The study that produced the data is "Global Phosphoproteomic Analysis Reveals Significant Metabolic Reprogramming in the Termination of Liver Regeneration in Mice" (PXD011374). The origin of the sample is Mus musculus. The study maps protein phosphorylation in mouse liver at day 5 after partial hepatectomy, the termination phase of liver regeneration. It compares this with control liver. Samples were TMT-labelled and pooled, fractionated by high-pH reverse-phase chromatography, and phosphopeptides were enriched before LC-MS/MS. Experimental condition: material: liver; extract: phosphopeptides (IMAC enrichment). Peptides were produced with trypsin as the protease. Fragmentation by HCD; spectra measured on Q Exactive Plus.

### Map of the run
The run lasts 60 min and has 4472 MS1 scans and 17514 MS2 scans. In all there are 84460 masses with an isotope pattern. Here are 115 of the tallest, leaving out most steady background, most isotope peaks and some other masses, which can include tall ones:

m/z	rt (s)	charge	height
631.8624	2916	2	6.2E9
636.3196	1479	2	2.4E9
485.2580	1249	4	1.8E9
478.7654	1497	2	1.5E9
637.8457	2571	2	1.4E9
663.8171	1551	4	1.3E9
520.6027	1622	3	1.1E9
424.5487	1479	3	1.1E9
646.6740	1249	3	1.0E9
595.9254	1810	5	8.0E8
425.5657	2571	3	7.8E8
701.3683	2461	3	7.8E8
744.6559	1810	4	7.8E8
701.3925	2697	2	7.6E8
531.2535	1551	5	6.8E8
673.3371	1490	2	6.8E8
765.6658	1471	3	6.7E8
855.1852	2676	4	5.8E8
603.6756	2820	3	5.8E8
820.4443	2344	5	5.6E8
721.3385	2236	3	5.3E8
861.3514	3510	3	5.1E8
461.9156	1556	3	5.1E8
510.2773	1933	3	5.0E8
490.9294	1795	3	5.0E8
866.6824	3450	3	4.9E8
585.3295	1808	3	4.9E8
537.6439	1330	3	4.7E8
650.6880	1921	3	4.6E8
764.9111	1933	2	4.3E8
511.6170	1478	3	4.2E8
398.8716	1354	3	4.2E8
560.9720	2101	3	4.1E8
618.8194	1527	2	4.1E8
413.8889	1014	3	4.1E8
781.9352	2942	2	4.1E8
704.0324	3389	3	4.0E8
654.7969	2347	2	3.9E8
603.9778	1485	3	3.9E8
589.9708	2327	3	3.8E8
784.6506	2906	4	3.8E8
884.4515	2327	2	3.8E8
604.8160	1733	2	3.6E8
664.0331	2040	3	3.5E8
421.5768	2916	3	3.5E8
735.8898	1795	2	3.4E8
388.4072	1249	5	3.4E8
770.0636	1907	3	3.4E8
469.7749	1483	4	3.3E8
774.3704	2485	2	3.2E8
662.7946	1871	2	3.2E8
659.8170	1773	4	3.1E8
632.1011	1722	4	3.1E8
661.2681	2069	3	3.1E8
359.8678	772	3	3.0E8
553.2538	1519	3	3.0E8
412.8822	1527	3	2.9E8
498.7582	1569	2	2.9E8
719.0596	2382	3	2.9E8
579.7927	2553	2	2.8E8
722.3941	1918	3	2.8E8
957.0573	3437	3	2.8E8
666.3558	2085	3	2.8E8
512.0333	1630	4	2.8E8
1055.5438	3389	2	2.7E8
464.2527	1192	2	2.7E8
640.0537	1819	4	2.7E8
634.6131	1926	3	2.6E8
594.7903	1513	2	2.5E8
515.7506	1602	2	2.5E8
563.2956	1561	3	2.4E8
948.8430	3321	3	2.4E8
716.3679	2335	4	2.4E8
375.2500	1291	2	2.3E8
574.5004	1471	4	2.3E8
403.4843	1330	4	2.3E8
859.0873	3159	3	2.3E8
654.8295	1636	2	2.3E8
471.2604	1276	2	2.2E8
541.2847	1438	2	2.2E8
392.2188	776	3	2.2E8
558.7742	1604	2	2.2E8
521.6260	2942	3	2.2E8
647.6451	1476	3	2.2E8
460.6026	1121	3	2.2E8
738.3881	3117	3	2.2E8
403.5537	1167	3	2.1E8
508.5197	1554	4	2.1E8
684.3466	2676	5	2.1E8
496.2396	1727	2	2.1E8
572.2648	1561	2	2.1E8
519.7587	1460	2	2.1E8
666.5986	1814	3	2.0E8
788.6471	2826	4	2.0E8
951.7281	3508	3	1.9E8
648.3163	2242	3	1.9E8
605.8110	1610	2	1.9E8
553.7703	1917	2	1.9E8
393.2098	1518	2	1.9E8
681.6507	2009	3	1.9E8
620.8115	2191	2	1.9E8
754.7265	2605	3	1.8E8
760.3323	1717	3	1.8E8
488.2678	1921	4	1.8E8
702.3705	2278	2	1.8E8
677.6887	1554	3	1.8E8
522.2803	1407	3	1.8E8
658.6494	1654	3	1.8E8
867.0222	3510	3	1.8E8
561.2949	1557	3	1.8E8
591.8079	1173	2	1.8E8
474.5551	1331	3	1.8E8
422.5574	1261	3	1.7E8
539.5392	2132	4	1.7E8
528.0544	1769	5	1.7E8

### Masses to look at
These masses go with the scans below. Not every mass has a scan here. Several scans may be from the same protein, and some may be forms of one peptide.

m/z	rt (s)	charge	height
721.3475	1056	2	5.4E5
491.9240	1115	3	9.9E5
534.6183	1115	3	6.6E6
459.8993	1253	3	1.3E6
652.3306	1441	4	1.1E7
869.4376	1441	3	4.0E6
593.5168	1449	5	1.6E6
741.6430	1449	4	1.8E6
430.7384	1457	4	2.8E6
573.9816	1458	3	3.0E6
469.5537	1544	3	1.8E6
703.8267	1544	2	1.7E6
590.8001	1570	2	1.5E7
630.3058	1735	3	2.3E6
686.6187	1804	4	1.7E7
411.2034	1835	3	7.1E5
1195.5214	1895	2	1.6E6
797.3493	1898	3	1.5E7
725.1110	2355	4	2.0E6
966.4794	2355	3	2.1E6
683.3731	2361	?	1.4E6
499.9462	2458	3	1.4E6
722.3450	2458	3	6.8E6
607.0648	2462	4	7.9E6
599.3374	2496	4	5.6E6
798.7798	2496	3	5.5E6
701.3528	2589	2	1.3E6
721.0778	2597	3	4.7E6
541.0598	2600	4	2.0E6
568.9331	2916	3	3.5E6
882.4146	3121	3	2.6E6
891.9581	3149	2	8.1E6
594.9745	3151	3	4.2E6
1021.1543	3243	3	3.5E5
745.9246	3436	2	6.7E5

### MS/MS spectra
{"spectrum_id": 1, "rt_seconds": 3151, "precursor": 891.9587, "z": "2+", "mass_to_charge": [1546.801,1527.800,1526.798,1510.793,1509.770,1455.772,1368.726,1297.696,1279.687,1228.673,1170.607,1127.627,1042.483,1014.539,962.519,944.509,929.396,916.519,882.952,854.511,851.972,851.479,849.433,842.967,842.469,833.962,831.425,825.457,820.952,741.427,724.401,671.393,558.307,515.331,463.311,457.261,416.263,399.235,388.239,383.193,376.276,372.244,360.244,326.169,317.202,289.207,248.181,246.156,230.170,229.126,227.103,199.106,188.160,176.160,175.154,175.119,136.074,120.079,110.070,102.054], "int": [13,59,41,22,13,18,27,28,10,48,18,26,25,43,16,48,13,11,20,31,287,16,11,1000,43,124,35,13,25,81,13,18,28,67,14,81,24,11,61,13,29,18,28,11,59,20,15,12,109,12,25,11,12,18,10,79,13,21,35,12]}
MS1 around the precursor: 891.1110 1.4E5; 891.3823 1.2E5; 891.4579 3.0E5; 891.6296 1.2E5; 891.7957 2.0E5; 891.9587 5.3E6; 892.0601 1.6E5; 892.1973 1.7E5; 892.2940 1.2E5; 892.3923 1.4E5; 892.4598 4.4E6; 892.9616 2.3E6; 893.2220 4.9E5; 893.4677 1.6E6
Candidate peptides:
1. (tmt)-SAS(ph)TLC(cam)LPEVGLAR: 0.99
Explained peaks: {"102.054": "E immonium", "175.119": "y1", "199.106": "internal PE-CO", "227.103": "internal PE", "230.170": "intact tag", "246.156": "y2", "289.207": "a1", "317.202": "b1", "326.169": "internal PEV", "360.244": "a2", "383.193": "internal PEVG", "388.239": "b2", "399.235": "y4-NH3", "416.263": "y4", "457.261": "b3-H3PO4", "515.331": "y5", "558.307": "b4-H3PO4", "671.393": "b5-H3PO4", "724.401": "y7-NH3", "741.427": "y7", "831.425": "b6-H3PO4", "842.967": "parent-H3PO4^2", "854.511": "y8", "882.952": "parent-H2O^2", "929.396": "b6", "944.509": "b7-H3PO4", "1014.539": "y9", "1042.483": "b7", "1127.627": "y10", "1170.607": "b9-H3PO4", "1228.673": "y11", "1297.696": "y12-H3PO4", "1368.726": "y13-H3PO4"}

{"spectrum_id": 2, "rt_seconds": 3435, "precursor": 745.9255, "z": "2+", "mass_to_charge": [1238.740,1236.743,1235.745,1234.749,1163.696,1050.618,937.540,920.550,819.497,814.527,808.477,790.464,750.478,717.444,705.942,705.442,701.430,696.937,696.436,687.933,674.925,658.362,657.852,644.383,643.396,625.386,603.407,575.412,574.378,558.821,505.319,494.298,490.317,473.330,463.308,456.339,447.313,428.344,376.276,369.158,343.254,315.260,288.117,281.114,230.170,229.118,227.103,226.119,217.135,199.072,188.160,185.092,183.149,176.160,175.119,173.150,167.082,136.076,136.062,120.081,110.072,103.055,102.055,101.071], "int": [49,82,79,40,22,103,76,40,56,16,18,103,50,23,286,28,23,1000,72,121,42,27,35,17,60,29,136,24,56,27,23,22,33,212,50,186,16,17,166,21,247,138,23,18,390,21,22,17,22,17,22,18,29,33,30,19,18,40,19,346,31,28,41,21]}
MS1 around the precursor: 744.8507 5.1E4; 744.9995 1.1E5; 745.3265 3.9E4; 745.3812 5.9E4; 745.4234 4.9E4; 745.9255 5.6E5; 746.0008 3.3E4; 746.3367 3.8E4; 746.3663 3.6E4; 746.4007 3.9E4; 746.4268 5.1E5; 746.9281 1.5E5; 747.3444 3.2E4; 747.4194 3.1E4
Candidate peptides:
1. (tmt)-ILFFS(ph)TPK(tmt): 0.98
Explained peaks: {"120.081": "F immonium", "230.170": "intact tag", "315.260": "a1", "343.254": "b1", "376.276": "y1", "428.344": "a2", "456.339": "b2", "473.330": "y2", "574.378": "y3", "575.412": "a3", "603.407": "b3", "643.396": "y4-H3PO4", "696.937": "parent-H3PO4^2", "750.478": "b4", "790.464": "y5-H3PO4", "819.497": "b5-H3PO4", "920.550": "b6-H3PO4", "937.540": "y6-H3PO4", "1050.618": "y7-H3PO4"}

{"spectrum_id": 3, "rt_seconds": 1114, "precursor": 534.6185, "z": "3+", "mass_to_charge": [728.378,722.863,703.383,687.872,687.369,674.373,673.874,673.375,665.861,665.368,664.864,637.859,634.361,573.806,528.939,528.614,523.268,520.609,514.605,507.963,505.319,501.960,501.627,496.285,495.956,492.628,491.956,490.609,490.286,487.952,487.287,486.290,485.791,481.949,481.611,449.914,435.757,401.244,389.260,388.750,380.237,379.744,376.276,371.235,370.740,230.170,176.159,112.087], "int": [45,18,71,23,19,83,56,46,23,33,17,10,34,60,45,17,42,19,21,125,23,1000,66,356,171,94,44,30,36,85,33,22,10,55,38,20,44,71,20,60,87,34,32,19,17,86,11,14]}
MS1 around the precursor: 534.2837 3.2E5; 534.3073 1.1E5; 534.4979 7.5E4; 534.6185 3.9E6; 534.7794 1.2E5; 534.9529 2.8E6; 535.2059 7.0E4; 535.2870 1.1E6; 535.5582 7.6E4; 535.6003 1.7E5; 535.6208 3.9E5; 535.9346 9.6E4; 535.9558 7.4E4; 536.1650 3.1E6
Candidate peptides:
1. (tmt)-TASRRS(ph)EEK(tmt): 0.70
2. (tmt)-T(ph)ASRRSEEK(tmt): 0.20
3. (tmt)-TAS(ph)RRSEEK(tmt): 0.10
Explained peaks for the leading candidate: {"112.087": "R-NH3 immonium", "230.170": "intact tag", "376.276": "y1", "401.244": "b5^2", "435.757": "b6-H3PO4^2", "501.960": "parent-H3PO4^3", "505.319": "y2", "528.614": "parent-H2O^3", "528.939": "parent-NH3^3", "634.361": "y3", "703.383": "y4-H3PO4"}

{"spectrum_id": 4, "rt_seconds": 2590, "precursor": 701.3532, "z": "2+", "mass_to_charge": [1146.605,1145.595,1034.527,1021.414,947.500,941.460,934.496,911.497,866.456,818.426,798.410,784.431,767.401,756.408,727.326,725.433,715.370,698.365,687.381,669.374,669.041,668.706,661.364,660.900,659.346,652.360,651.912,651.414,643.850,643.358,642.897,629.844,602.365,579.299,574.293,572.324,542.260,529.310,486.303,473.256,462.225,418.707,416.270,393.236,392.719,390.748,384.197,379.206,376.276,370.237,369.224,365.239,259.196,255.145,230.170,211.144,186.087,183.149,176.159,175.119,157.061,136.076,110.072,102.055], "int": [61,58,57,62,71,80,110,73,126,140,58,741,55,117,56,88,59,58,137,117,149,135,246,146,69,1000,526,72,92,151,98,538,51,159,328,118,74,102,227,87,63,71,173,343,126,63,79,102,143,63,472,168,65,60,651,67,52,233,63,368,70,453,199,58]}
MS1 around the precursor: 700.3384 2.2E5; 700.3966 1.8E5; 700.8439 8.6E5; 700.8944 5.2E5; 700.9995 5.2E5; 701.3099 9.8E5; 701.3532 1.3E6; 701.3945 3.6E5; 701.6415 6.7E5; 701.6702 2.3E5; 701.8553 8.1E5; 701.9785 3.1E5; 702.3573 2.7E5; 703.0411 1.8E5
Candidate peptides:
1. (tmt)-YADVAS(ph)PTLR: 0.90
Explained peaks: {"136.076": "Y immonium", "175.119": "y1", "230.170": "intact tag", "365.239": "a1", "393.236": "b1", "486.303": "y4", "579.299": "b3", "652.360": "parent-H3PO4^2", "725.433": "y7-H3PO4", "818.426": "b6-H3PO4", "911.497": "y9-H3PO4"}

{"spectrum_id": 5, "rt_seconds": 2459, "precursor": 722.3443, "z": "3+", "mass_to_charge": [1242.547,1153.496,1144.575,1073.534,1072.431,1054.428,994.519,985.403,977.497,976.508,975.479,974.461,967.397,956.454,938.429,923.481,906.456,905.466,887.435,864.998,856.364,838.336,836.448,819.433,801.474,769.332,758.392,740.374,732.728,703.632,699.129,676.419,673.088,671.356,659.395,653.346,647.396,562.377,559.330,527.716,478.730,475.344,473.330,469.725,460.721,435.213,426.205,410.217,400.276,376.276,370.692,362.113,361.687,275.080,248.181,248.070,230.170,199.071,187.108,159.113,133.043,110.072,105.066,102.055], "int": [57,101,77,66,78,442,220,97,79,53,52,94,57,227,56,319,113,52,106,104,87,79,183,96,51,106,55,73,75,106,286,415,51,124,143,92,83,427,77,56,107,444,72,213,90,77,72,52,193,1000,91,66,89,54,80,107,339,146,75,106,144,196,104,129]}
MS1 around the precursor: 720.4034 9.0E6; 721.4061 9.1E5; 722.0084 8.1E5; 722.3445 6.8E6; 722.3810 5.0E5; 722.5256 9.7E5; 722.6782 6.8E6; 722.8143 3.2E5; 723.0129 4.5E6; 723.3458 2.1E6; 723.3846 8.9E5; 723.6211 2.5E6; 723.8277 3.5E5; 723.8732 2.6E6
Candidate peptides:
1. (tmt)-GIS(ph)SDSESVASC(cam)NSVK(tmt): 0.50
2. (tmt)-GISS(ph)DSESVASC(cam)NSVK(tmt): 0.50
Explained peaks for the leading candidate: {"102.055": "E immonium", "133.043": "C(cam) immonium", "159.113": "internal SV-CO", "187.108": "internal SV", "230.170": "intact tag", "248.070": "internal SC(cam)", "275.080": "internal C(cam)N", "362.113": "internal SC(cam)N", "376.276": "y1", "400.276": "b2", "410.217": "y5-NH3^2", "475.344": "y2", "562.377": "y3", "659.395": "y4-NH3", "671.356": "b5-H3PO4", "676.419": "y4", "758.392": "b6-H3PO4", "769.332": "b5", "836.448": "y5", "856.364": "b6", "887.435": "b7-H3PO4", "905.466": "y6-H2O", "906.456": "y6-NH3", "923.481": "y6", "967.397": "b7-H2O", "974.461": "b8-H3PO4", "976.508": "y7-H2O", "977.497": "y7-NH3", "985.403": "b7", "994.519": "y7", "1054.428": "b8-H2O", "1072.431": "b8", "1073.534": "b9-H3PO4", "1144.575": "b10-H3PO4", "1153.496": "b9-H2O", "1242.547": "b10"}

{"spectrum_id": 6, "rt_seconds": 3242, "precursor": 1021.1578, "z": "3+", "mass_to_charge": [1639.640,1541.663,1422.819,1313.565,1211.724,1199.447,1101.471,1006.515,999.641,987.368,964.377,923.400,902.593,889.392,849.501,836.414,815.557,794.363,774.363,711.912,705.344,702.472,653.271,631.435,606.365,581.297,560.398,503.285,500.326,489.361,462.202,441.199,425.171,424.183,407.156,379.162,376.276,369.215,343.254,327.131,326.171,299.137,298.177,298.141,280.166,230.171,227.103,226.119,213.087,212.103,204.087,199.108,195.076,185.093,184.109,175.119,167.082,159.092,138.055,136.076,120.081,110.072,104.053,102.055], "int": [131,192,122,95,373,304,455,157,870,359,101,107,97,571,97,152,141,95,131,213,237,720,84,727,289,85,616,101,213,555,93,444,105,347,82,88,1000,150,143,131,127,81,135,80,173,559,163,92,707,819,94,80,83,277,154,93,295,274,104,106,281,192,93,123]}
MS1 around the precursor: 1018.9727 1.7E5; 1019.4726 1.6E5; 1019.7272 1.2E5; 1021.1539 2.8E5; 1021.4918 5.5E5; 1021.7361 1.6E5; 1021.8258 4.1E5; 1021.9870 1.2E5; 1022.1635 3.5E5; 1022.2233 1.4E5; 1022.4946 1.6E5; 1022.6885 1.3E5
Candidate peptides:
1. (tmt)-LC(cam)SDS(ph)DPDPDLDPNPDPSLAAALK(tmt): 0.95
Explained peaks: {"167.082": "internal PS-H2O", "184.109": "internal PN-CO", "185.093": "internal PS", "212.103": "internal PN", "213.087": "internal DP", "230.171": "intact tag", "280.166": "internal PSL-H2O", "298.177": "internal PSL", "326.171": "internal PDL", "327.131": "internal DPN", "343.254": "b1", "369.215": "internal PSLA", "376.276": "y1", "424.183": "internal DPNP", "441.199": "internal DPDL", "489.361": "y2", "500.326": "y8^2", "503.285": "b2", "560.398": "y3", "581.297": "internal PDPSLA", "606.365": "y10^2", "631.435": "y4", "702.472": "y5", "705.344": "b4", "711.912": "y12^2", "774.363": "b5-H3PO4", "815.557": "y6", "889.392": "b6-H3PO4", "902.593": "y7", "987.368": "b6", "999.641": "y8", "1101.471": "b8-H3PO4", "1199.447": "b8", "1211.724": "y10", "1313.565": "b10-H3PO4", "1422.819": "y12", "1541.663": "b12-H3PO4", "1639.640": "b12"}

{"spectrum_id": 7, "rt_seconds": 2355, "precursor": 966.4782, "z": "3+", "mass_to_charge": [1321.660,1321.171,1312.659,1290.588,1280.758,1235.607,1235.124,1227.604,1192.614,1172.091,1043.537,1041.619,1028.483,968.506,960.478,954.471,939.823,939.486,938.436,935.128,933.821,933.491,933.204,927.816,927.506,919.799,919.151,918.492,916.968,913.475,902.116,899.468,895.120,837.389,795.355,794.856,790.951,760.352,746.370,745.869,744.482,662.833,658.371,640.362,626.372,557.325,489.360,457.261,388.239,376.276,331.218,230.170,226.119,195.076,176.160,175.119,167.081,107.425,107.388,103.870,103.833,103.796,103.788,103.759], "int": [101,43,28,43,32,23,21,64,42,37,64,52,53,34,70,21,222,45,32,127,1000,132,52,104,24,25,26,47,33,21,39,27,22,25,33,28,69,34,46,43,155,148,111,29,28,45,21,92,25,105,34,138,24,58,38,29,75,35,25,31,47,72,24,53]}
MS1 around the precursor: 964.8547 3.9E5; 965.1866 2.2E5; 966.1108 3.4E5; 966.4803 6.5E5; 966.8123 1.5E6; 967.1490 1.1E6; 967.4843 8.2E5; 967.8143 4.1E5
Candidate peptides:
1. (tmt)-TGS(ph)QEGTSMEGSRPAAPAEPGTLK(tmt): 0.85
Explained peaks: {"230.170": "intact tag", "331.218": "b1", "376.276": "y1", "388.239": "b2", "457.261": "b3-H3PO4", "489.360": "y2", "744.482": "y5", "760.352": "b13-H3PO4^2", "790.951": "y14^2", "933.821": "parent-H3PO4^3", "960.478": "parent-H2O^3", "1028.483": "b19-H3PO4^2", "1041.619": "y8", "1043.537": "y19^2", "1172.091": "y21^2", "1235.124": "y23-H3PO4^2"}

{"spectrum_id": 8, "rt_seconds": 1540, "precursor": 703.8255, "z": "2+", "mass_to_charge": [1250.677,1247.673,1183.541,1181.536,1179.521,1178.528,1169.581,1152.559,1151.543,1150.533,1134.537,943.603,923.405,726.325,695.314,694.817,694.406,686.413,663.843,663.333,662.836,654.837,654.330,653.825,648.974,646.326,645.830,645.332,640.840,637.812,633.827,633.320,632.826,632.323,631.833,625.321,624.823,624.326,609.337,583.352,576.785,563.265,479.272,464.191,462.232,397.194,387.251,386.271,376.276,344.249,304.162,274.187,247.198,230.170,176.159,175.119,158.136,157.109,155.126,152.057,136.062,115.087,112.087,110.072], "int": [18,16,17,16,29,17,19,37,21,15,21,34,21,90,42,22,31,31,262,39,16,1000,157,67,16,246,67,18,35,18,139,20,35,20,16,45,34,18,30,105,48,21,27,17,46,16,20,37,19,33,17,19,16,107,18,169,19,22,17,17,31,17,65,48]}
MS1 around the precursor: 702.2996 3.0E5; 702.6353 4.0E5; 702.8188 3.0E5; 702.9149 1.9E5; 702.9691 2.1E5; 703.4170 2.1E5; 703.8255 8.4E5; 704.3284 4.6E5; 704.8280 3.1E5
Candidate peptides:
1. (tmt)-RNT(ph)YVC(cam)ER: 0.99
Explained peaks: {"112.087": "R-NH3 immonium", "157.109": "y1-H2O", "175.119": "y1", "230.170": "intact tag", "304.162": "y2", "386.271": "b1", "464.191": "y3", "563.265": "y4", "583.352": "b3-H3PO4", "654.837": "parent-H3PO4^2", "694.817": "parent-H2O^2", "695.314": "parent-NH3^2", "726.325": "y5", "923.405": "y7-H3PO4"}

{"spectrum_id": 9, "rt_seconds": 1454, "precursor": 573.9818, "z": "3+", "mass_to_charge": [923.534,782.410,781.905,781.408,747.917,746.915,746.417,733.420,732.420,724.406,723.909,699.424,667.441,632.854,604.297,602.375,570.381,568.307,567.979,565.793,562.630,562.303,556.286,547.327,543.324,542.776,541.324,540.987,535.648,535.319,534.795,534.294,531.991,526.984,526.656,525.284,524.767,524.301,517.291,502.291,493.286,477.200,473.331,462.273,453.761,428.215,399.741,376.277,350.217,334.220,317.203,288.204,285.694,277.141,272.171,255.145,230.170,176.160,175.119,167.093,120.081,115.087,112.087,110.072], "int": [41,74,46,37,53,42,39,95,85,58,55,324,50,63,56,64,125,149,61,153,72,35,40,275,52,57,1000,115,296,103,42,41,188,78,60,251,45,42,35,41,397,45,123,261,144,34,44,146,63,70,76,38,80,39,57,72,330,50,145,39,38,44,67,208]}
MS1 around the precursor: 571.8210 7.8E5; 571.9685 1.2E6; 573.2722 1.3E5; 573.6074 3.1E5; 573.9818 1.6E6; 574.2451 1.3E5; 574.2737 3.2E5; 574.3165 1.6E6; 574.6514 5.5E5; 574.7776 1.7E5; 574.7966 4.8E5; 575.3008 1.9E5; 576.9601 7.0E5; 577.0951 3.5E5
Candidate peptides:
1. (tmt)-SPGGRRT(ph)PPEK(tmt): 0.85
Explained peaks: {"112.087": "R-NH3 immonium", "230.170": "intact tag", "317.203": "b1", "350.217": "y4^2", "376.277": "y1", "462.273": "b7-H3PO4^2", "541.324": "parent-H3PO4^3", "567.979": "parent-H2O^3", "568.307": "parent-NH3^3", "602.375": "y3", "699.424": "y4", "923.534": "b7-H3PO4"}

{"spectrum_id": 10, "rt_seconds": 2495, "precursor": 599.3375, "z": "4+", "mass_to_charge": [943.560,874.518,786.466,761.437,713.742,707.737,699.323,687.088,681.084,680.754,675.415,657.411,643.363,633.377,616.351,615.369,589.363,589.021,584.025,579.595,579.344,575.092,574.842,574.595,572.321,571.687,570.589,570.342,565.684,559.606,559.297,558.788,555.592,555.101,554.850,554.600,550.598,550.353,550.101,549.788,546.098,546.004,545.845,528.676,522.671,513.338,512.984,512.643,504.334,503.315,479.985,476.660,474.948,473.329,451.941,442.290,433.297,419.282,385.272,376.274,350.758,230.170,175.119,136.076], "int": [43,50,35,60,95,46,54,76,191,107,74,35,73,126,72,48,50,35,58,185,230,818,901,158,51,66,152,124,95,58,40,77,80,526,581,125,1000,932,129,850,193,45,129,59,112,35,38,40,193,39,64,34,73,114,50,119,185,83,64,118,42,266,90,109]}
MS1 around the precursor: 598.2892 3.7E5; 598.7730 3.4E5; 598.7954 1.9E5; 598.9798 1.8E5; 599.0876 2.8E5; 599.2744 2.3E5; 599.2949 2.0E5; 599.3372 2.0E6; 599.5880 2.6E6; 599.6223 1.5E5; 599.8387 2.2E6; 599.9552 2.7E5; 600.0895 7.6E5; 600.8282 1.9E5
Candidate peptides:
1. (tmt)-LK(tmt)S(ph)K(tmt)ES(ph)LQEAGK(tmt): 0.99
Explained peaks: {"230.170": "intact tag", "350.758": "b2^2", "376.274": "y1", "385.272": "b3-H3PO4^2", "433.297": "y2", "451.941": "b5^3", "504.334": "y3", "574.842": "parent-H3PO4^4", "575.092": "parent-H3PO4^4 isotope", "615.369": "y4-H2O", "616.351": "y4-NH3", "633.377": "y4", "761.437": "y5", "874.518": "y6"}

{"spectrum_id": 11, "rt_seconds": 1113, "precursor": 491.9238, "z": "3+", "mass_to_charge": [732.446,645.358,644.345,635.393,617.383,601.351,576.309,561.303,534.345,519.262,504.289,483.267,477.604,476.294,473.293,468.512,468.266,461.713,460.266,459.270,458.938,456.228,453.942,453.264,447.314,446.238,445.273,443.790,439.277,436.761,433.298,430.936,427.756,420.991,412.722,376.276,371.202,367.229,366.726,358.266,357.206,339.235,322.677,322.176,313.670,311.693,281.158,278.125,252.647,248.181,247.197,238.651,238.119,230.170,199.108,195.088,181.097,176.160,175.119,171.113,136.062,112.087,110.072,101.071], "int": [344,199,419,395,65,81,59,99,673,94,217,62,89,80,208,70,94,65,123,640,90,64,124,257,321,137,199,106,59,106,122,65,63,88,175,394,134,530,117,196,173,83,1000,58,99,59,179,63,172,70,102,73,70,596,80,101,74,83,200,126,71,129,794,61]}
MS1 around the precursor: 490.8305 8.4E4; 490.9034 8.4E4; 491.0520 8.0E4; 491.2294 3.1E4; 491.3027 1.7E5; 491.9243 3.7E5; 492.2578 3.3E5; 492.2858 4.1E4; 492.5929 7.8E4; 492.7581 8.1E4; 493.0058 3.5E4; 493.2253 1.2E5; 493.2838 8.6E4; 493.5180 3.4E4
Candidate peptides:
1. (tmt)-HHGT(ph)PTSAK(tmt): 0.99
Explained peaks: {"110.072": "H immonium", "171.113": "internal PT-CO", "181.097": "internal PT-H2O", "195.088": "internal HG", "199.108": "internal PT", "230.170": "intact tag", "252.647": "b2^2", "281.158": "b3^2", "322.677": "b4-H3PO4^2", "339.235": "a1", "358.266": "y1-H2O", "366.726": "y5^2", "367.229": "b1", "371.202": "b5-H3PO4^2", "376.276": "y1", "436.761": "y7-H3PO4^2", "447.314": "y2", "459.270": "parent-H3PO4^3", "461.713": "b6-H2O^2", "476.294": "a2", "504.289": "b2", "534.345": "y3", "617.383": "y4-H2O", "635.393": "y4", "644.345": "b4-H3PO4", "732.446": "y5"}

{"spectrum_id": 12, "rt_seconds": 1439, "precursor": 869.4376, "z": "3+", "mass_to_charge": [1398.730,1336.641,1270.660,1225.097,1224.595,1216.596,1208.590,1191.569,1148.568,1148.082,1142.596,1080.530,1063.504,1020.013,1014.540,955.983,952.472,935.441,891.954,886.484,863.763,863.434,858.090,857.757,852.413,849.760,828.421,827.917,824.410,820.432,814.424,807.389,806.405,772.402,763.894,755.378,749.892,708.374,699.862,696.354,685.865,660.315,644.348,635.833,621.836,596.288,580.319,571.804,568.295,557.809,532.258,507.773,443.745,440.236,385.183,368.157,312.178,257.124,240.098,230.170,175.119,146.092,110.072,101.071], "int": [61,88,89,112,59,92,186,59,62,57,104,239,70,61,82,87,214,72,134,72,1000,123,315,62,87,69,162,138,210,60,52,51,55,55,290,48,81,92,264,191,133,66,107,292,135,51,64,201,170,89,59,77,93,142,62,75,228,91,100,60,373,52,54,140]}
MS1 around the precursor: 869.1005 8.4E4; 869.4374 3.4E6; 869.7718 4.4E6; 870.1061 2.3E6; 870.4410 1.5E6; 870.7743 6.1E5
Candidate peptides:
1. (tmt)-LREEEQQQQQQQQQQQHR: 0.99
Explained peaks: {"101.071": "Q immonium", "110.072": "H immonium", "175.119": "y1", "230.170": "intact tag", "257.124": "internal QQ", "312.178": "y2", "385.183": "internal QQQ", "440.236": "y3", "443.745": "b5^2", "507.773": "b6^2", "532.258": "y8-NH3^2", "568.295": "y4", "571.804": "b7^2", "596.288": "y9-NH3^2", "635.833": "b8^2", "660.315": "y10-NH3^2", "696.354": "y5", "699.862": "b9^2", "755.378": "b10-NH3^2", "763.894": "b10^2", "807.389": "y6-NH3", "824.410": "y6", "827.917": "b11^2", "828.421": "b11^2 isotope", "863.434": "parent-H2O^3", "863.763": "parent-NH3^3", "886.484": "b5", "891.954": "b12^2", "935.441": "y7-NH3", "952.472": "y7", "955.983": "b13^2", "1014.540": "b6", "1020.013": "b14^2", "1063.504": "y8-NH3", "1080.530": "y8", "1142.596": "b7", "1191.569": "y9-NH3", "1208.590": "y9", "1216.596": "b17^2", "1270.660": "b8", "1336.641": "y10", "1398.730": "b9"}

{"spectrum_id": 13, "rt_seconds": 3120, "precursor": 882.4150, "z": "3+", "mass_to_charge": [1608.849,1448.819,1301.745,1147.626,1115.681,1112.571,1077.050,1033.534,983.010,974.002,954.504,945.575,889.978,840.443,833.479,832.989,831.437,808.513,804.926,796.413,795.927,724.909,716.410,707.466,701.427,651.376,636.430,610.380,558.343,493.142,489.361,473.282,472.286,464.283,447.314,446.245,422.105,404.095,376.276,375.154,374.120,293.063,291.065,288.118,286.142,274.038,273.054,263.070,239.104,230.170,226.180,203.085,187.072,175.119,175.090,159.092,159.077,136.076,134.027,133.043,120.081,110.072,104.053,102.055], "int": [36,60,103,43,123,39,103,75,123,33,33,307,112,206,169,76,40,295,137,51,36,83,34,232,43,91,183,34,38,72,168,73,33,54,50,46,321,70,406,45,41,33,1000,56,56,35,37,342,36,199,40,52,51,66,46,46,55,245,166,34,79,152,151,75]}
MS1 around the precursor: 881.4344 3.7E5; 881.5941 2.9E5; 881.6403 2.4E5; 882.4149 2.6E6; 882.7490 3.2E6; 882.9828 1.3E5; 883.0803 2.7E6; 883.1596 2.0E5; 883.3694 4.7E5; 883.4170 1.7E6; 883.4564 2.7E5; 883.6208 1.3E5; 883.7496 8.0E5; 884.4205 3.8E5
Candidate peptides: unassigned

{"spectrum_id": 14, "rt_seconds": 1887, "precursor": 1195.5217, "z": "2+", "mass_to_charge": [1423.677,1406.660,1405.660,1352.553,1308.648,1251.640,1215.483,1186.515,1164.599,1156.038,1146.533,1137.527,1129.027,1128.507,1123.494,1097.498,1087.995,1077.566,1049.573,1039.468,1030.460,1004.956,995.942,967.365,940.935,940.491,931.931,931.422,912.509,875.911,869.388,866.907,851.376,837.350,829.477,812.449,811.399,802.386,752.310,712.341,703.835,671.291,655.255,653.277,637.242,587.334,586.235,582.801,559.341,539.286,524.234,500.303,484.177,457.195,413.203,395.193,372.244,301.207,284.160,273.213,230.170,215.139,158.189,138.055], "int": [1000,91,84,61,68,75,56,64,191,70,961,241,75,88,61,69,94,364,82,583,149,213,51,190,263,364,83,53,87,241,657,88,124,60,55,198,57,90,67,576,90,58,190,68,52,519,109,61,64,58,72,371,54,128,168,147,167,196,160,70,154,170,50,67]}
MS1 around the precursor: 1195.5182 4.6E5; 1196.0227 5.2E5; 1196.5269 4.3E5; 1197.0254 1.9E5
Candidate peptides:
1. (tmt)-AAQSPQQHSSGDPTEEES(ph)PV: 0.90
2. (tmt)-AAQSPQQHSSGDPT(ph)EEESPV: 0.10
Explained peaks for the leading candidate: {"215.139": "y2", "230.170": "intact tag", "273.213": "a1", "284.160": "y3-H3PO4", "301.207": "b1", "372.244": "b2", "413.203": "y4-H3PO4", "457.195": "internal PTEE", "500.303": "b3", "559.341": "a4", "586.235": "internal PTEEE", "587.334": "b4", "671.291": "y6-H3PO4", "703.835": "b12-NH3^2", "712.341": "b12^2", "802.386": "b14-H2O^2", "811.399": "b14^2", "812.449": "b6", "866.907": "b15-H2O^2", "869.388": "y8-H3PO4", "875.911": "b15^2", "931.422": "b16-H2O^2", "931.931": "b16-H2O^2 isotope", "967.365": "y8", "995.942": "b17-H2O^2", "1004.956": "b17^2", "1039.468": "b18-H3PO4^2", "1049.573": "a8", "1077.566": "b8", "1087.995": "b19-H3PO4^2", "1146.533": "parent-H3PO4^2", "1164.599": "b9", "1186.515": "parent-H2O^2", "1308.648": "b11", "1352.553": "y13-H3PO4", "1405.660": "b12-H2O", "1406.660": "b12-NH3", "1423.677": "b12"}

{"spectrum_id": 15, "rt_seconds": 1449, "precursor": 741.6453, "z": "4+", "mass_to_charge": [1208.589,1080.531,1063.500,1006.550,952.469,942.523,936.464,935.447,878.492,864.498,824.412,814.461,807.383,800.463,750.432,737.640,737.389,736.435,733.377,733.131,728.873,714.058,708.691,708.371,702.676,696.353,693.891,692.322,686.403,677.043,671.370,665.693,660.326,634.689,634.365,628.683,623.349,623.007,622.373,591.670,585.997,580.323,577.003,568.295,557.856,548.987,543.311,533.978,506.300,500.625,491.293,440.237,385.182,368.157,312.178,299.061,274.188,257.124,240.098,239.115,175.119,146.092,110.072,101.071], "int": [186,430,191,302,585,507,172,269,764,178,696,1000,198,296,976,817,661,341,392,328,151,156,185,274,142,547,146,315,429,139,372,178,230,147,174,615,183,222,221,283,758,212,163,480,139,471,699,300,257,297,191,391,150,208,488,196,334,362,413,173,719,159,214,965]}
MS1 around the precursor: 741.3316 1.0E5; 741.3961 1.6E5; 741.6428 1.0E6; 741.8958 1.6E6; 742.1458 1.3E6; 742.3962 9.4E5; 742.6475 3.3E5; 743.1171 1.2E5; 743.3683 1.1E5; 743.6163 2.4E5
Against scan 12, the neutral mass is about 357.26 Da heavier. Recurring here: scan 12's y2, y3, y4, y5, y6, y7, y8 and y9. Moved by the same mass, divided by the ion's charge: that scan's b5^2 to 622.373 (b6^2 here), b6^2 to 686.403 (b7^2 here), b7^2 to 750.432 (b8^2 here), b8^2 to 814.461 (b9^2 here), b9^2 to 878.492 (b10^2 here).
Candidate peptides:
1. (tmt)-K(tmt)LREEEQQQQQQQQQQQHR: 0.99
Explained peaks: {"101.071": "Q immonium", "110.072": "H immonium", "175.119": "y1", "257.124": "internal QQ", "312.178": "y2", "385.182": "internal QQQ", "440.237": "y3", "500.625": "b8^3", "543.311": "b9^3", "557.856": "b5^2", "568.295": "y4", "585.997": "b10^3", "622.373": "b6^2", "628.683": "b11^3", "671.370": "b12^3", "686.403": "b7^2", "696.353": "y5", "714.058": "b13^3", "737.389": "parent-NH3^4", "737.640": "parent-NH3^4 isotope", "750.432": "b8^2", "807.383": "y6-NH3", "814.461": "b9^2", "824.412": "y6", "878.492": "b10^2", "935.447": "y7-NH3", "942.523": "b11^2", "952.469": "y7", "1006.550": "b12^2", "1063.500": "y8-NH3", "1080.531": "y8", "1208.589": "y9"}

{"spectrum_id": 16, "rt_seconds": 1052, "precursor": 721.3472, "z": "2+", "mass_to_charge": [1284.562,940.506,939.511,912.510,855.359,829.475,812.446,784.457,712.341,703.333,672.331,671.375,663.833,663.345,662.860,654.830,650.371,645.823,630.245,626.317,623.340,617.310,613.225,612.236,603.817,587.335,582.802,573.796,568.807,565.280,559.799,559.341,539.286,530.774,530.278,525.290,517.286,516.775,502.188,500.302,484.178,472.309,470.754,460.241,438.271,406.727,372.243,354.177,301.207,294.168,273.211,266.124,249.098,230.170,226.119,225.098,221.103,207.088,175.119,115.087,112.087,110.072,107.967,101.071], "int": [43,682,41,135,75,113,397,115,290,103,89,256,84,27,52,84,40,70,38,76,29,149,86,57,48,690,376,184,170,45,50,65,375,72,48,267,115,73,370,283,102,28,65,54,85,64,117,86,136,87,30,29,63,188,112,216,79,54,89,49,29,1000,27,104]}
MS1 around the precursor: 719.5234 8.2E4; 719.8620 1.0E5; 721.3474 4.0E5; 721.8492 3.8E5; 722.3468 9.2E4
Compared with scan 14, this peptide measures about 948.35 Da lighter. Recurring here: that scan's b1, b2, b3, b4 and b6.
Candidate peptides:
1. (tmt)-AAQSPQQHSSGD: 0.99
Explained peaks: {"101.071": "Q immonium", "110.072": "H immonium", "207.088": "internal HS-H2O", "225.098": "internal HS", "226.119": "internal PQ", "230.170": "intact tag", "266.124": "internal QH", "273.211": "a1", "301.207": "b1", "354.177": "internal PQQ", "372.243": "b2", "472.309": "a3", "484.178": "y5-H2O", "500.302": "b3", "502.188": "y5", "530.278": "b8-H2O^2", "530.774": "b8-NH3^2", "539.286": "b8^2", "559.341": "a4", "573.796": "b9-H2O^2", "582.802": "b9^2", "587.335": "b4", "612.236": "y6-H2O", "613.225": "y6-NH3", "617.310": "b10-H2O^2", "626.317": "b10^2", "630.245": "y6", "645.823": "b11-H2O^2", "654.830": "b11^2", "712.341": "parent-H2O^2", "784.457": "a6", "812.446": "b6", "855.359": "y8", "912.510": "a7", "940.506": "b7"}

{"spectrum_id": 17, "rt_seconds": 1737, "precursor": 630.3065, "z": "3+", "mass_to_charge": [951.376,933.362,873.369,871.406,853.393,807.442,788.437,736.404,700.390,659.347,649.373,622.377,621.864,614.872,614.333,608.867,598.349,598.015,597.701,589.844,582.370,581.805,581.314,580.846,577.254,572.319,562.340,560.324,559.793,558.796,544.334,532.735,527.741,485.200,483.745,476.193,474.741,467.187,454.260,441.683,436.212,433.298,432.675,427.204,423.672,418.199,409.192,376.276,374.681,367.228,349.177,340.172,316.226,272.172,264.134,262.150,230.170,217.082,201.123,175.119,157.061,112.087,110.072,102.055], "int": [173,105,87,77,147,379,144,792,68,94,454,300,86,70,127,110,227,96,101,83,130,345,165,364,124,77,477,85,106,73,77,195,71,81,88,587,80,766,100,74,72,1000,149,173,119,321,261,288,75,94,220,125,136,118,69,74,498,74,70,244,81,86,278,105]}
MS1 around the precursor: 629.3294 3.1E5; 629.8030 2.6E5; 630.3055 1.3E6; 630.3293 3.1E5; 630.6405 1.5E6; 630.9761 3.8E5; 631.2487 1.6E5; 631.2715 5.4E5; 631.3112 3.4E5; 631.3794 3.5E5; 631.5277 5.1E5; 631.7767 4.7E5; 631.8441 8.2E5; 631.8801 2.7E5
Candidate peptides:
1. (tmt)-HSS(ph)SSSSLASSEGK(tmt): 0.45
2. (tmt)-HSSS(ph)SSSLASSEGK(tmt): 0.25
3. (tmt)-HSSSS(ph)SSLASSEGK(tmt): 0.20
Explained peaks for the leading candidate: {"102.055": "E immonium", "110.072": "H immonium", "201.123": "internal SL", "217.082": "internal SE", "230.170": "intact tag", "349.177": "b5-H3PO4^2", "367.228": "b1", "376.276": "y1", "432.675": "b6-H2O^2", "433.298": "y2", "436.212": "b7-H3PO4^2", "441.683": "b6^2", "454.260": "b2", "476.193": "b7-H2O^2", "485.200": "b7^2", "532.735": "b8-H2O^2", "544.334": "y3-H2O", "562.340": "y3", "577.254": "b9^2", "649.373": "y4", "736.404": "y5", "807.442": "y6", "871.406": "b7-H3PO4", "951.376": "b7-H2O"}

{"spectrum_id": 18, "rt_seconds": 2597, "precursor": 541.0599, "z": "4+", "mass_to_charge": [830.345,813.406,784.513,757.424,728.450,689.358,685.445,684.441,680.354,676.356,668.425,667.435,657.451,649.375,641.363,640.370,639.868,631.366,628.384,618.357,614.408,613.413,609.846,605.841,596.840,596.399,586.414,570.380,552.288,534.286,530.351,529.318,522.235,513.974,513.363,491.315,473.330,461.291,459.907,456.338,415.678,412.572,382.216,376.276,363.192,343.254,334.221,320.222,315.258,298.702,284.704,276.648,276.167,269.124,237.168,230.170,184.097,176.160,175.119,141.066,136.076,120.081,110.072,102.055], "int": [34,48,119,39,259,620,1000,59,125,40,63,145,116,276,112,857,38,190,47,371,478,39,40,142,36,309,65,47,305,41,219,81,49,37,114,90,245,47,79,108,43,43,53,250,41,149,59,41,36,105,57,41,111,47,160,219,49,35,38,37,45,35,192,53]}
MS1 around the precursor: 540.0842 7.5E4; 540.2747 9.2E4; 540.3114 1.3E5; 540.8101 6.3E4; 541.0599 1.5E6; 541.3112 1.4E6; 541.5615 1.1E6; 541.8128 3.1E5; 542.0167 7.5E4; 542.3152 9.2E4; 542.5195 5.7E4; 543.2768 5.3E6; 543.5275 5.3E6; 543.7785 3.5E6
Candidate peptides:
1. (tmt)-LIGTAVPQRTS(ph)PTGPK(tmt): 0.90
2. (tmt)-LIGTAVPQRT(ph)SPTGPK(tmt): 0.10
Explained peaks for the leading candidate: {"230.170": "intact tag", "237.168": "y2^2", "315.258": "a1", "343.254": "b1", "376.276": "y1", "456.338": "b2", "459.907": "y10^3", "473.330": "y2", "513.363": "b3", "530.351": "y3", "586.414": "a4", "596.399": "b4-H2O", "614.408": "b4", "640.370": "y10-H3PO4^2", "657.451": "a5", "667.435": "b5-H2O", "680.354": "y10-H2O^2", "685.445": "b5", "689.358": "y10^2", "728.450": "y5", "784.513": "b6"}

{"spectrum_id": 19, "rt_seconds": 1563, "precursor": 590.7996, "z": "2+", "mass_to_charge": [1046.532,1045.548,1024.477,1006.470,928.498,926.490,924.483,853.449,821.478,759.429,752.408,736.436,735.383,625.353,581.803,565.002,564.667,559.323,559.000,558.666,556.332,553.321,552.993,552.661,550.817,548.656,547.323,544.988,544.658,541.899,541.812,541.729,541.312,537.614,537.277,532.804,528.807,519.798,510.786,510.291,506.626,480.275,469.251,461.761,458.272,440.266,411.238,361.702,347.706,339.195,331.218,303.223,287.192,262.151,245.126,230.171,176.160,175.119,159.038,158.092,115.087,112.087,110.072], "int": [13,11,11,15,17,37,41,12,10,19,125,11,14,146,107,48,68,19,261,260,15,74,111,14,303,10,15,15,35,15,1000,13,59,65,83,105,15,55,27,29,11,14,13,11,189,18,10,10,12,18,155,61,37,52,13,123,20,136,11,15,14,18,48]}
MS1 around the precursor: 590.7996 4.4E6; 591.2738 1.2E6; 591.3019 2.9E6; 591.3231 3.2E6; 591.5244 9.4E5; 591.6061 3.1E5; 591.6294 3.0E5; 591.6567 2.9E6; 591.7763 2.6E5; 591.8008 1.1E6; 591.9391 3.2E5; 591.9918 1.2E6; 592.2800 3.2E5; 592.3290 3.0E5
Candidate peptides:
1. (tmt)-TPQS(ph)PVSR: 0.75
Explained peaks: {"112.087": "R-NH3 immonium", "158.092": "y1-NH3", "175.119": "y1", "230.171": "intact tag", "245.126": "y2-NH3", "262.151": "y2", "303.223": "a1", "331.218": "b1", "440.266": "y4-H2O", "458.272": "y4", "541.812": "parent-H3PO4^2", "556.332": "b3", "625.353": "b4-H3PO4", "752.408": "y7-H3PO4", "821.478": "b6-H3PO4"}

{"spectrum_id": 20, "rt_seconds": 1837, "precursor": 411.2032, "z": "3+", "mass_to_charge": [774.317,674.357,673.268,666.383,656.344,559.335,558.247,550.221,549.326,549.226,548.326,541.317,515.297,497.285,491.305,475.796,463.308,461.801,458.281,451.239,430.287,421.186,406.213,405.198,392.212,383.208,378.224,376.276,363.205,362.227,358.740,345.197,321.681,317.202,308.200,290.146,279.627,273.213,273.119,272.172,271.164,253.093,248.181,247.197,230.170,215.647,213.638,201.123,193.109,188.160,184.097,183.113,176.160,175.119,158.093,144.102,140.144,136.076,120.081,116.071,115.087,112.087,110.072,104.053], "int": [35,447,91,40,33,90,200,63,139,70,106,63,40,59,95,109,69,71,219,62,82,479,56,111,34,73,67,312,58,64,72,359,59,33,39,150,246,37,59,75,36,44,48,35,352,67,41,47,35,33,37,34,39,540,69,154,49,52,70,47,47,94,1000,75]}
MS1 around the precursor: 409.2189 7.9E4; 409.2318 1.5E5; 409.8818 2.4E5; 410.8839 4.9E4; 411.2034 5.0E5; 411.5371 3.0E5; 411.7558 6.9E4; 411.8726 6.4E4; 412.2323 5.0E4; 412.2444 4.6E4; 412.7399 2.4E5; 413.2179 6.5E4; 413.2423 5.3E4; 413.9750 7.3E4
Candidate peptides:
1. (tmt)-DITDHMDR: 0.99
Explained peaks: {"104.053": "M immonium", "110.072": "H immonium", "112.087": "R-NH3 immonium", "158.093": "y1-NH3", "175.119": "y1", "230.170": "intact tag", "253.093": "internal DH", "273.119": "y2-NH3", "279.627": "y4^2", "290.146": "y2", "317.202": "a1", "345.197": "b1", "405.198": "parent-H2O^3", "406.213": "b5^2", "421.186": "y3", "430.287": "a2", "458.281": "b2", "541.317": "b3-H2O", "558.247": "y4", "559.335": "b3", "656.344": "b4-H2O", "673.268": "y5", "674.357": "b4", "774.317": "y6"}

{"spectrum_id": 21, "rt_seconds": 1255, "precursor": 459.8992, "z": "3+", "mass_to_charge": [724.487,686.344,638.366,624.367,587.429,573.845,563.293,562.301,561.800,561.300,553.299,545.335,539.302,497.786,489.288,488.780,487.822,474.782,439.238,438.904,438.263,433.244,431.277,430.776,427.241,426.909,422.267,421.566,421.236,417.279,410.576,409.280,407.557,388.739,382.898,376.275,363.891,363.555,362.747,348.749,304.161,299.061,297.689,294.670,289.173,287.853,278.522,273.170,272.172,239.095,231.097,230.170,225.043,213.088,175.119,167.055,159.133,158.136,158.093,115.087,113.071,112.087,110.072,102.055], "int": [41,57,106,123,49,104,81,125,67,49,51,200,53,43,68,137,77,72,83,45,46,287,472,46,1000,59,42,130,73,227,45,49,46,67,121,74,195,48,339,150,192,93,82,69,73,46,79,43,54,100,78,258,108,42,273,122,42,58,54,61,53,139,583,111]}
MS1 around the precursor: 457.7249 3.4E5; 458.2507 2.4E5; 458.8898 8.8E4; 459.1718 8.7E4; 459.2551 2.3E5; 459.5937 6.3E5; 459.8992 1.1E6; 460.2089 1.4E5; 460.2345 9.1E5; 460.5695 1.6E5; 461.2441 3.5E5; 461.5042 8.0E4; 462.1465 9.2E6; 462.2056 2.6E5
Candidate peptides:
1. (tmt)-AHRLS(ph)AEER: 0.98
Explained peaks: {"102.055": "E immonium", "110.072": "H immonium", "112.087": "R-NH3 immonium", "158.093": "y1-NH3", "175.119": "y1", "230.170": "intact tag", "289.173": "b3-NH3^2", "297.689": "b3^2", "304.161": "y2", "388.739": "b5-H3PO4^2", "427.241": "parent-H3PO4^3", "438.263": "b2", "488.780": "b7-H3PO4^2", "553.299": "b8-H3PO4^2", "686.344": "y6-H3PO4"}

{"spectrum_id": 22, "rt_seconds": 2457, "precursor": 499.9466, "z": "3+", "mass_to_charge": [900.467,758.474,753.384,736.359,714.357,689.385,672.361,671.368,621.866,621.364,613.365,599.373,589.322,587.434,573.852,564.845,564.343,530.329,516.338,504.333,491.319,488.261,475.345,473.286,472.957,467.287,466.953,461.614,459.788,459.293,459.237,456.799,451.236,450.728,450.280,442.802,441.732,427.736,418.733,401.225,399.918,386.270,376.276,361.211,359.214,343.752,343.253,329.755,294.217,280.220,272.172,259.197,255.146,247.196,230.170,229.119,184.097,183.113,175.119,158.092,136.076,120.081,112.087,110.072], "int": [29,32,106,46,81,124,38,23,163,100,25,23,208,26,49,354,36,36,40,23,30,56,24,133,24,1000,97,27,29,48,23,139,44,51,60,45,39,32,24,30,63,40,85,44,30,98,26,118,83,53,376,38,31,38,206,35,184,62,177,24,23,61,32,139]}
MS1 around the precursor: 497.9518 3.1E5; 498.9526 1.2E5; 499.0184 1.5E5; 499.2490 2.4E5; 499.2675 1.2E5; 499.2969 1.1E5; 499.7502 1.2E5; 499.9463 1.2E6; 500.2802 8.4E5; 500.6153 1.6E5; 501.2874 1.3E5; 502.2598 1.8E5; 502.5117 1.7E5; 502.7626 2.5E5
Candidate peptides:
1. (tmt)-K(tmt)VPEFS(ph)PR: 0.99
Explained peaks: {"112.087": "R-NH3 immonium", "120.081": "F immonium", "158.092": "y1-NH3", "175.119": "y1", "230.170": "intact tag", "255.146": "y2-NH3", "272.172": "y2", "294.217": "b1^2", "343.752": "b2^2", "456.799": "b4^2", "467.287": "parent-H3PO4^3", "488.261": "y4-H3PO4", "530.329": "b5^2", "564.845": "b6-H3PO4^2", "613.365": "b7-H3PO4^2", "714.357": "y6-H3PO4"}

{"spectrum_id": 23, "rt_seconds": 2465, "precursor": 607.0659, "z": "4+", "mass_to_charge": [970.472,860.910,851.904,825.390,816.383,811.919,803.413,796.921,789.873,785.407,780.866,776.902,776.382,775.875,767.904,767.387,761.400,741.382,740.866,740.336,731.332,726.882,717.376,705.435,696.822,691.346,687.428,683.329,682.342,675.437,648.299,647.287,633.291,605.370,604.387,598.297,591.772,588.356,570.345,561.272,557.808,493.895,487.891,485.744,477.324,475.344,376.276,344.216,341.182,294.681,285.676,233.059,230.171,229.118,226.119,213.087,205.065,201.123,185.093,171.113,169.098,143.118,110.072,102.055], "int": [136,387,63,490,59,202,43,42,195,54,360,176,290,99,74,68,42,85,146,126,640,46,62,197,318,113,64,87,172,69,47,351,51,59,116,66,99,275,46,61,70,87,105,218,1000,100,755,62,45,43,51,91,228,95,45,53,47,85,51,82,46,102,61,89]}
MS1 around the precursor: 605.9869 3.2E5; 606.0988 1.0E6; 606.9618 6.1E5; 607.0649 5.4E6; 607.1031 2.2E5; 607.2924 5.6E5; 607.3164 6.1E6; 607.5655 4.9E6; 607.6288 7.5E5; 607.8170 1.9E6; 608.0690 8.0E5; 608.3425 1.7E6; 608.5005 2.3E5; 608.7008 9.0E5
Candidate peptides:
1. (tmt)-SEDRPSS(ph)PQVSVAAVETK(tmt): 0.75
2. (tmt)-SEDRPS(ph)SPQVSVAAVETK(tmt): 0.20
Explained peaks for the leading candidate: {"102.055": "E immonium", "143.118": "internal VA-CO", "171.113": "internal VA", "185.093": "internal PS", "201.123": "internal VE-CO", "226.119": "internal PQ", "229.118": "internal VE", "230.171": "intact tag", "294.681": "y3-H2O^2", "344.216": "y4-H2O^2", "376.276": "y1", "477.324": "y2", "485.744": "b7-H3PO4^2", "561.272": "b3", "588.356": "y3-H2O", "598.297": "b9-H3PO4^2", "647.287": "b9^2", "687.428": "y4-H2O", "691.346": "b11-H3PO4^2", "696.822": "b10^2", "705.435": "y4", "717.376": "b4", "731.332": "b11-H2O^2", "740.336": "b11^2", "780.866": "b12-H2O^2", "789.873": "b12^2", "811.919": "b14-H3PO4^2", "816.383": "b13-H2O^2", "825.390": "b13^2", "851.904": "b14-H2O^2", "860.910": "b14^2", "970.472": "b7-H3PO4"}

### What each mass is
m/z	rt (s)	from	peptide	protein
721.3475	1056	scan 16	(tmt)-AAQSPQQHSSGD	Slc16a1
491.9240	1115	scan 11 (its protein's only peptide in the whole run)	(tmt)-HHGT(ph)PTSAK(tmt)	Bmp2k (rests on one peptide)
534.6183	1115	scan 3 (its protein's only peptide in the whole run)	(tmt)-TASRRS(ph)EEK(tmt) (site uncertain)	Luc7l (rests on one peptide)
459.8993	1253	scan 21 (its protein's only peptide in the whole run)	(tmt)-AHRLS(ph)AEER	Pcbd1 (rests on one peptide)
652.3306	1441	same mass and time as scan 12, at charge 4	(tmt)-LREEEQQQQQQQQQQQHR	Lemd3
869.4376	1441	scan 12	(tmt)-LREEEQQQQQQQQQQQHR	Lemd3
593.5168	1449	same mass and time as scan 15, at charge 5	(tmt)-K(tmt)LREEEQQQQQQQQQQQHR	Lemd3
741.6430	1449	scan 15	(tmt)-K(tmt)LREEEQQQQQQQQQQQHR	Lemd3
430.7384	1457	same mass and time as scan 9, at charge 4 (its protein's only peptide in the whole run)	(tmt)-SPGGRRT(ph)PPEK(tmt)	Tor1aip1 (rests on one peptide)
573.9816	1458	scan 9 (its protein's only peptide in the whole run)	(tmt)-SPGGRRT(ph)PPEK(tmt)	Tor1aip1 (rests on one peptide)
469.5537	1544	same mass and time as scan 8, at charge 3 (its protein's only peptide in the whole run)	(tmt)-RNT(ph)YVC(cam)ER	Mark1 (rests on one peptide)
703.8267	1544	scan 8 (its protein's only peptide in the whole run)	(tmt)-RNT(ph)YVC(cam)ER	Mark1 (rests on one peptide)
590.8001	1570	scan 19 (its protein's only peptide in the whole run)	(tmt)-TPQS(ph)PVSR (uncertain)	Fhod1, if the peptide is right (rests on one peptide)
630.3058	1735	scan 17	(tmt)-HSS(ph)SSSSLASSEGK(tmt) (site uncertain)	Nav2
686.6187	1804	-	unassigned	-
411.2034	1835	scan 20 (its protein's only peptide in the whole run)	(tmt)-DITDHMDR	Notch1 (or a close relative) (rests on one peptide)
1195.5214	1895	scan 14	(tmt)-AAQSPQQHSSGDPTEEES(ph)PV (site uncertain)	Slc16a1
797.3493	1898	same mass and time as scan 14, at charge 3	(tmt)-AAQSPQQHSSGDPTEEES(ph)PV (site uncertain)	Slc16a1
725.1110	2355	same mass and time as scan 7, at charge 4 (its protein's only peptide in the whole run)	(tmt)-TGS(ph)QEGTSMEGSRPAAPAEPGTLK(tmt)	Hid1 (rests on one peptide)
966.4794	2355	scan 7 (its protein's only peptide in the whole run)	(tmt)-TGS(ph)QEGTSMEGSRPAAPAEPGTLK(tmt)	Hid1 (rests on one peptide)
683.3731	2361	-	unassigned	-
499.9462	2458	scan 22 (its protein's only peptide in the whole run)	(tmt)-K(tmt)VPEFS(ph)PR	Slx4 (rests on one peptide)
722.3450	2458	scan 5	(tmt)-GIS(ph)SDSESVASC(cam)NSVK(tmt) (site uncertain)	Nav2
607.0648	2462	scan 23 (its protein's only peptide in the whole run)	(tmt)-SEDRPSS(ph)PQVSVAAVETK(tmt) (site uncertain)	Tp53bp1 (rests on one peptide)
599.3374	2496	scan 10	(tmt)-LK(tmt)S(ph)K(tmt)ES(ph)LQEAGK(tmt)	Slc16a1
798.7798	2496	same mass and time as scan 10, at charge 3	(tmt)-LK(tmt)S(ph)K(tmt)ES(ph)LQEAGK(tmt)	Slc16a1
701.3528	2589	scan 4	(tmt)-YADVAS(ph)PTLR	Nav2
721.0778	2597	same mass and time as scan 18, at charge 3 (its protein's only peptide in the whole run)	(tmt)-LIGTAVPQRTS(ph)PTGPK(tmt) (site uncertain)	Mapre3 (rests on one peptide)
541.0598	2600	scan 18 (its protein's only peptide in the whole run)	(tmt)-LIGTAVPQRTS(ph)PTGPK(tmt) (site uncertain)	Mapre3 (rests on one peptide)
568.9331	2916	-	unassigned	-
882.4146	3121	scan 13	unassigned	-
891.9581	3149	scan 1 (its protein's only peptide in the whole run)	(tmt)-SAS(ph)TLC(cam)LPEVGLAR	Rhpn2 (rests on one peptide)
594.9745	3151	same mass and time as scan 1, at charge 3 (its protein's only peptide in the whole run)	(tmt)-SAS(ph)TLC(cam)LPEVGLAR	Rhpn2 (rests on one peptide)
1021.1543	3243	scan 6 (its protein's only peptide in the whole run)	(tmt)-LC(cam)SDS(ph)DPDPDLDPNPDPSLAAALK(tmt)	Amino acid permease/ SLC12A domain-containing protein (Q8C6Y2) (rests on one peptide)
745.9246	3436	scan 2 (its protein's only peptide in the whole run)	(tmt)-ILFFS(ph)TPK(tmt)	Psmd8 (rests on one peptide)

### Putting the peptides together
- Scans 4, 5 and 17: 3 peptides of Neuron navigator 2 (Nav2, V9GXT3). These scans cover residues 554-567, 1198-1213 and 1235-1244 of its 2371 residues.
- Scans 10, 14 and 16: 3 peptides of Monocarboxylate transporter 1 (Slc16a1, P53986). These scans cover residues 208-219 and 474-493 of its 493 residues.
- Scans 12 and 15: 2 peptides of Inner nuclear membrane protein Man1 (Lemd3, Q9WU40). These scans cover residues 46-64 of its 921 residues.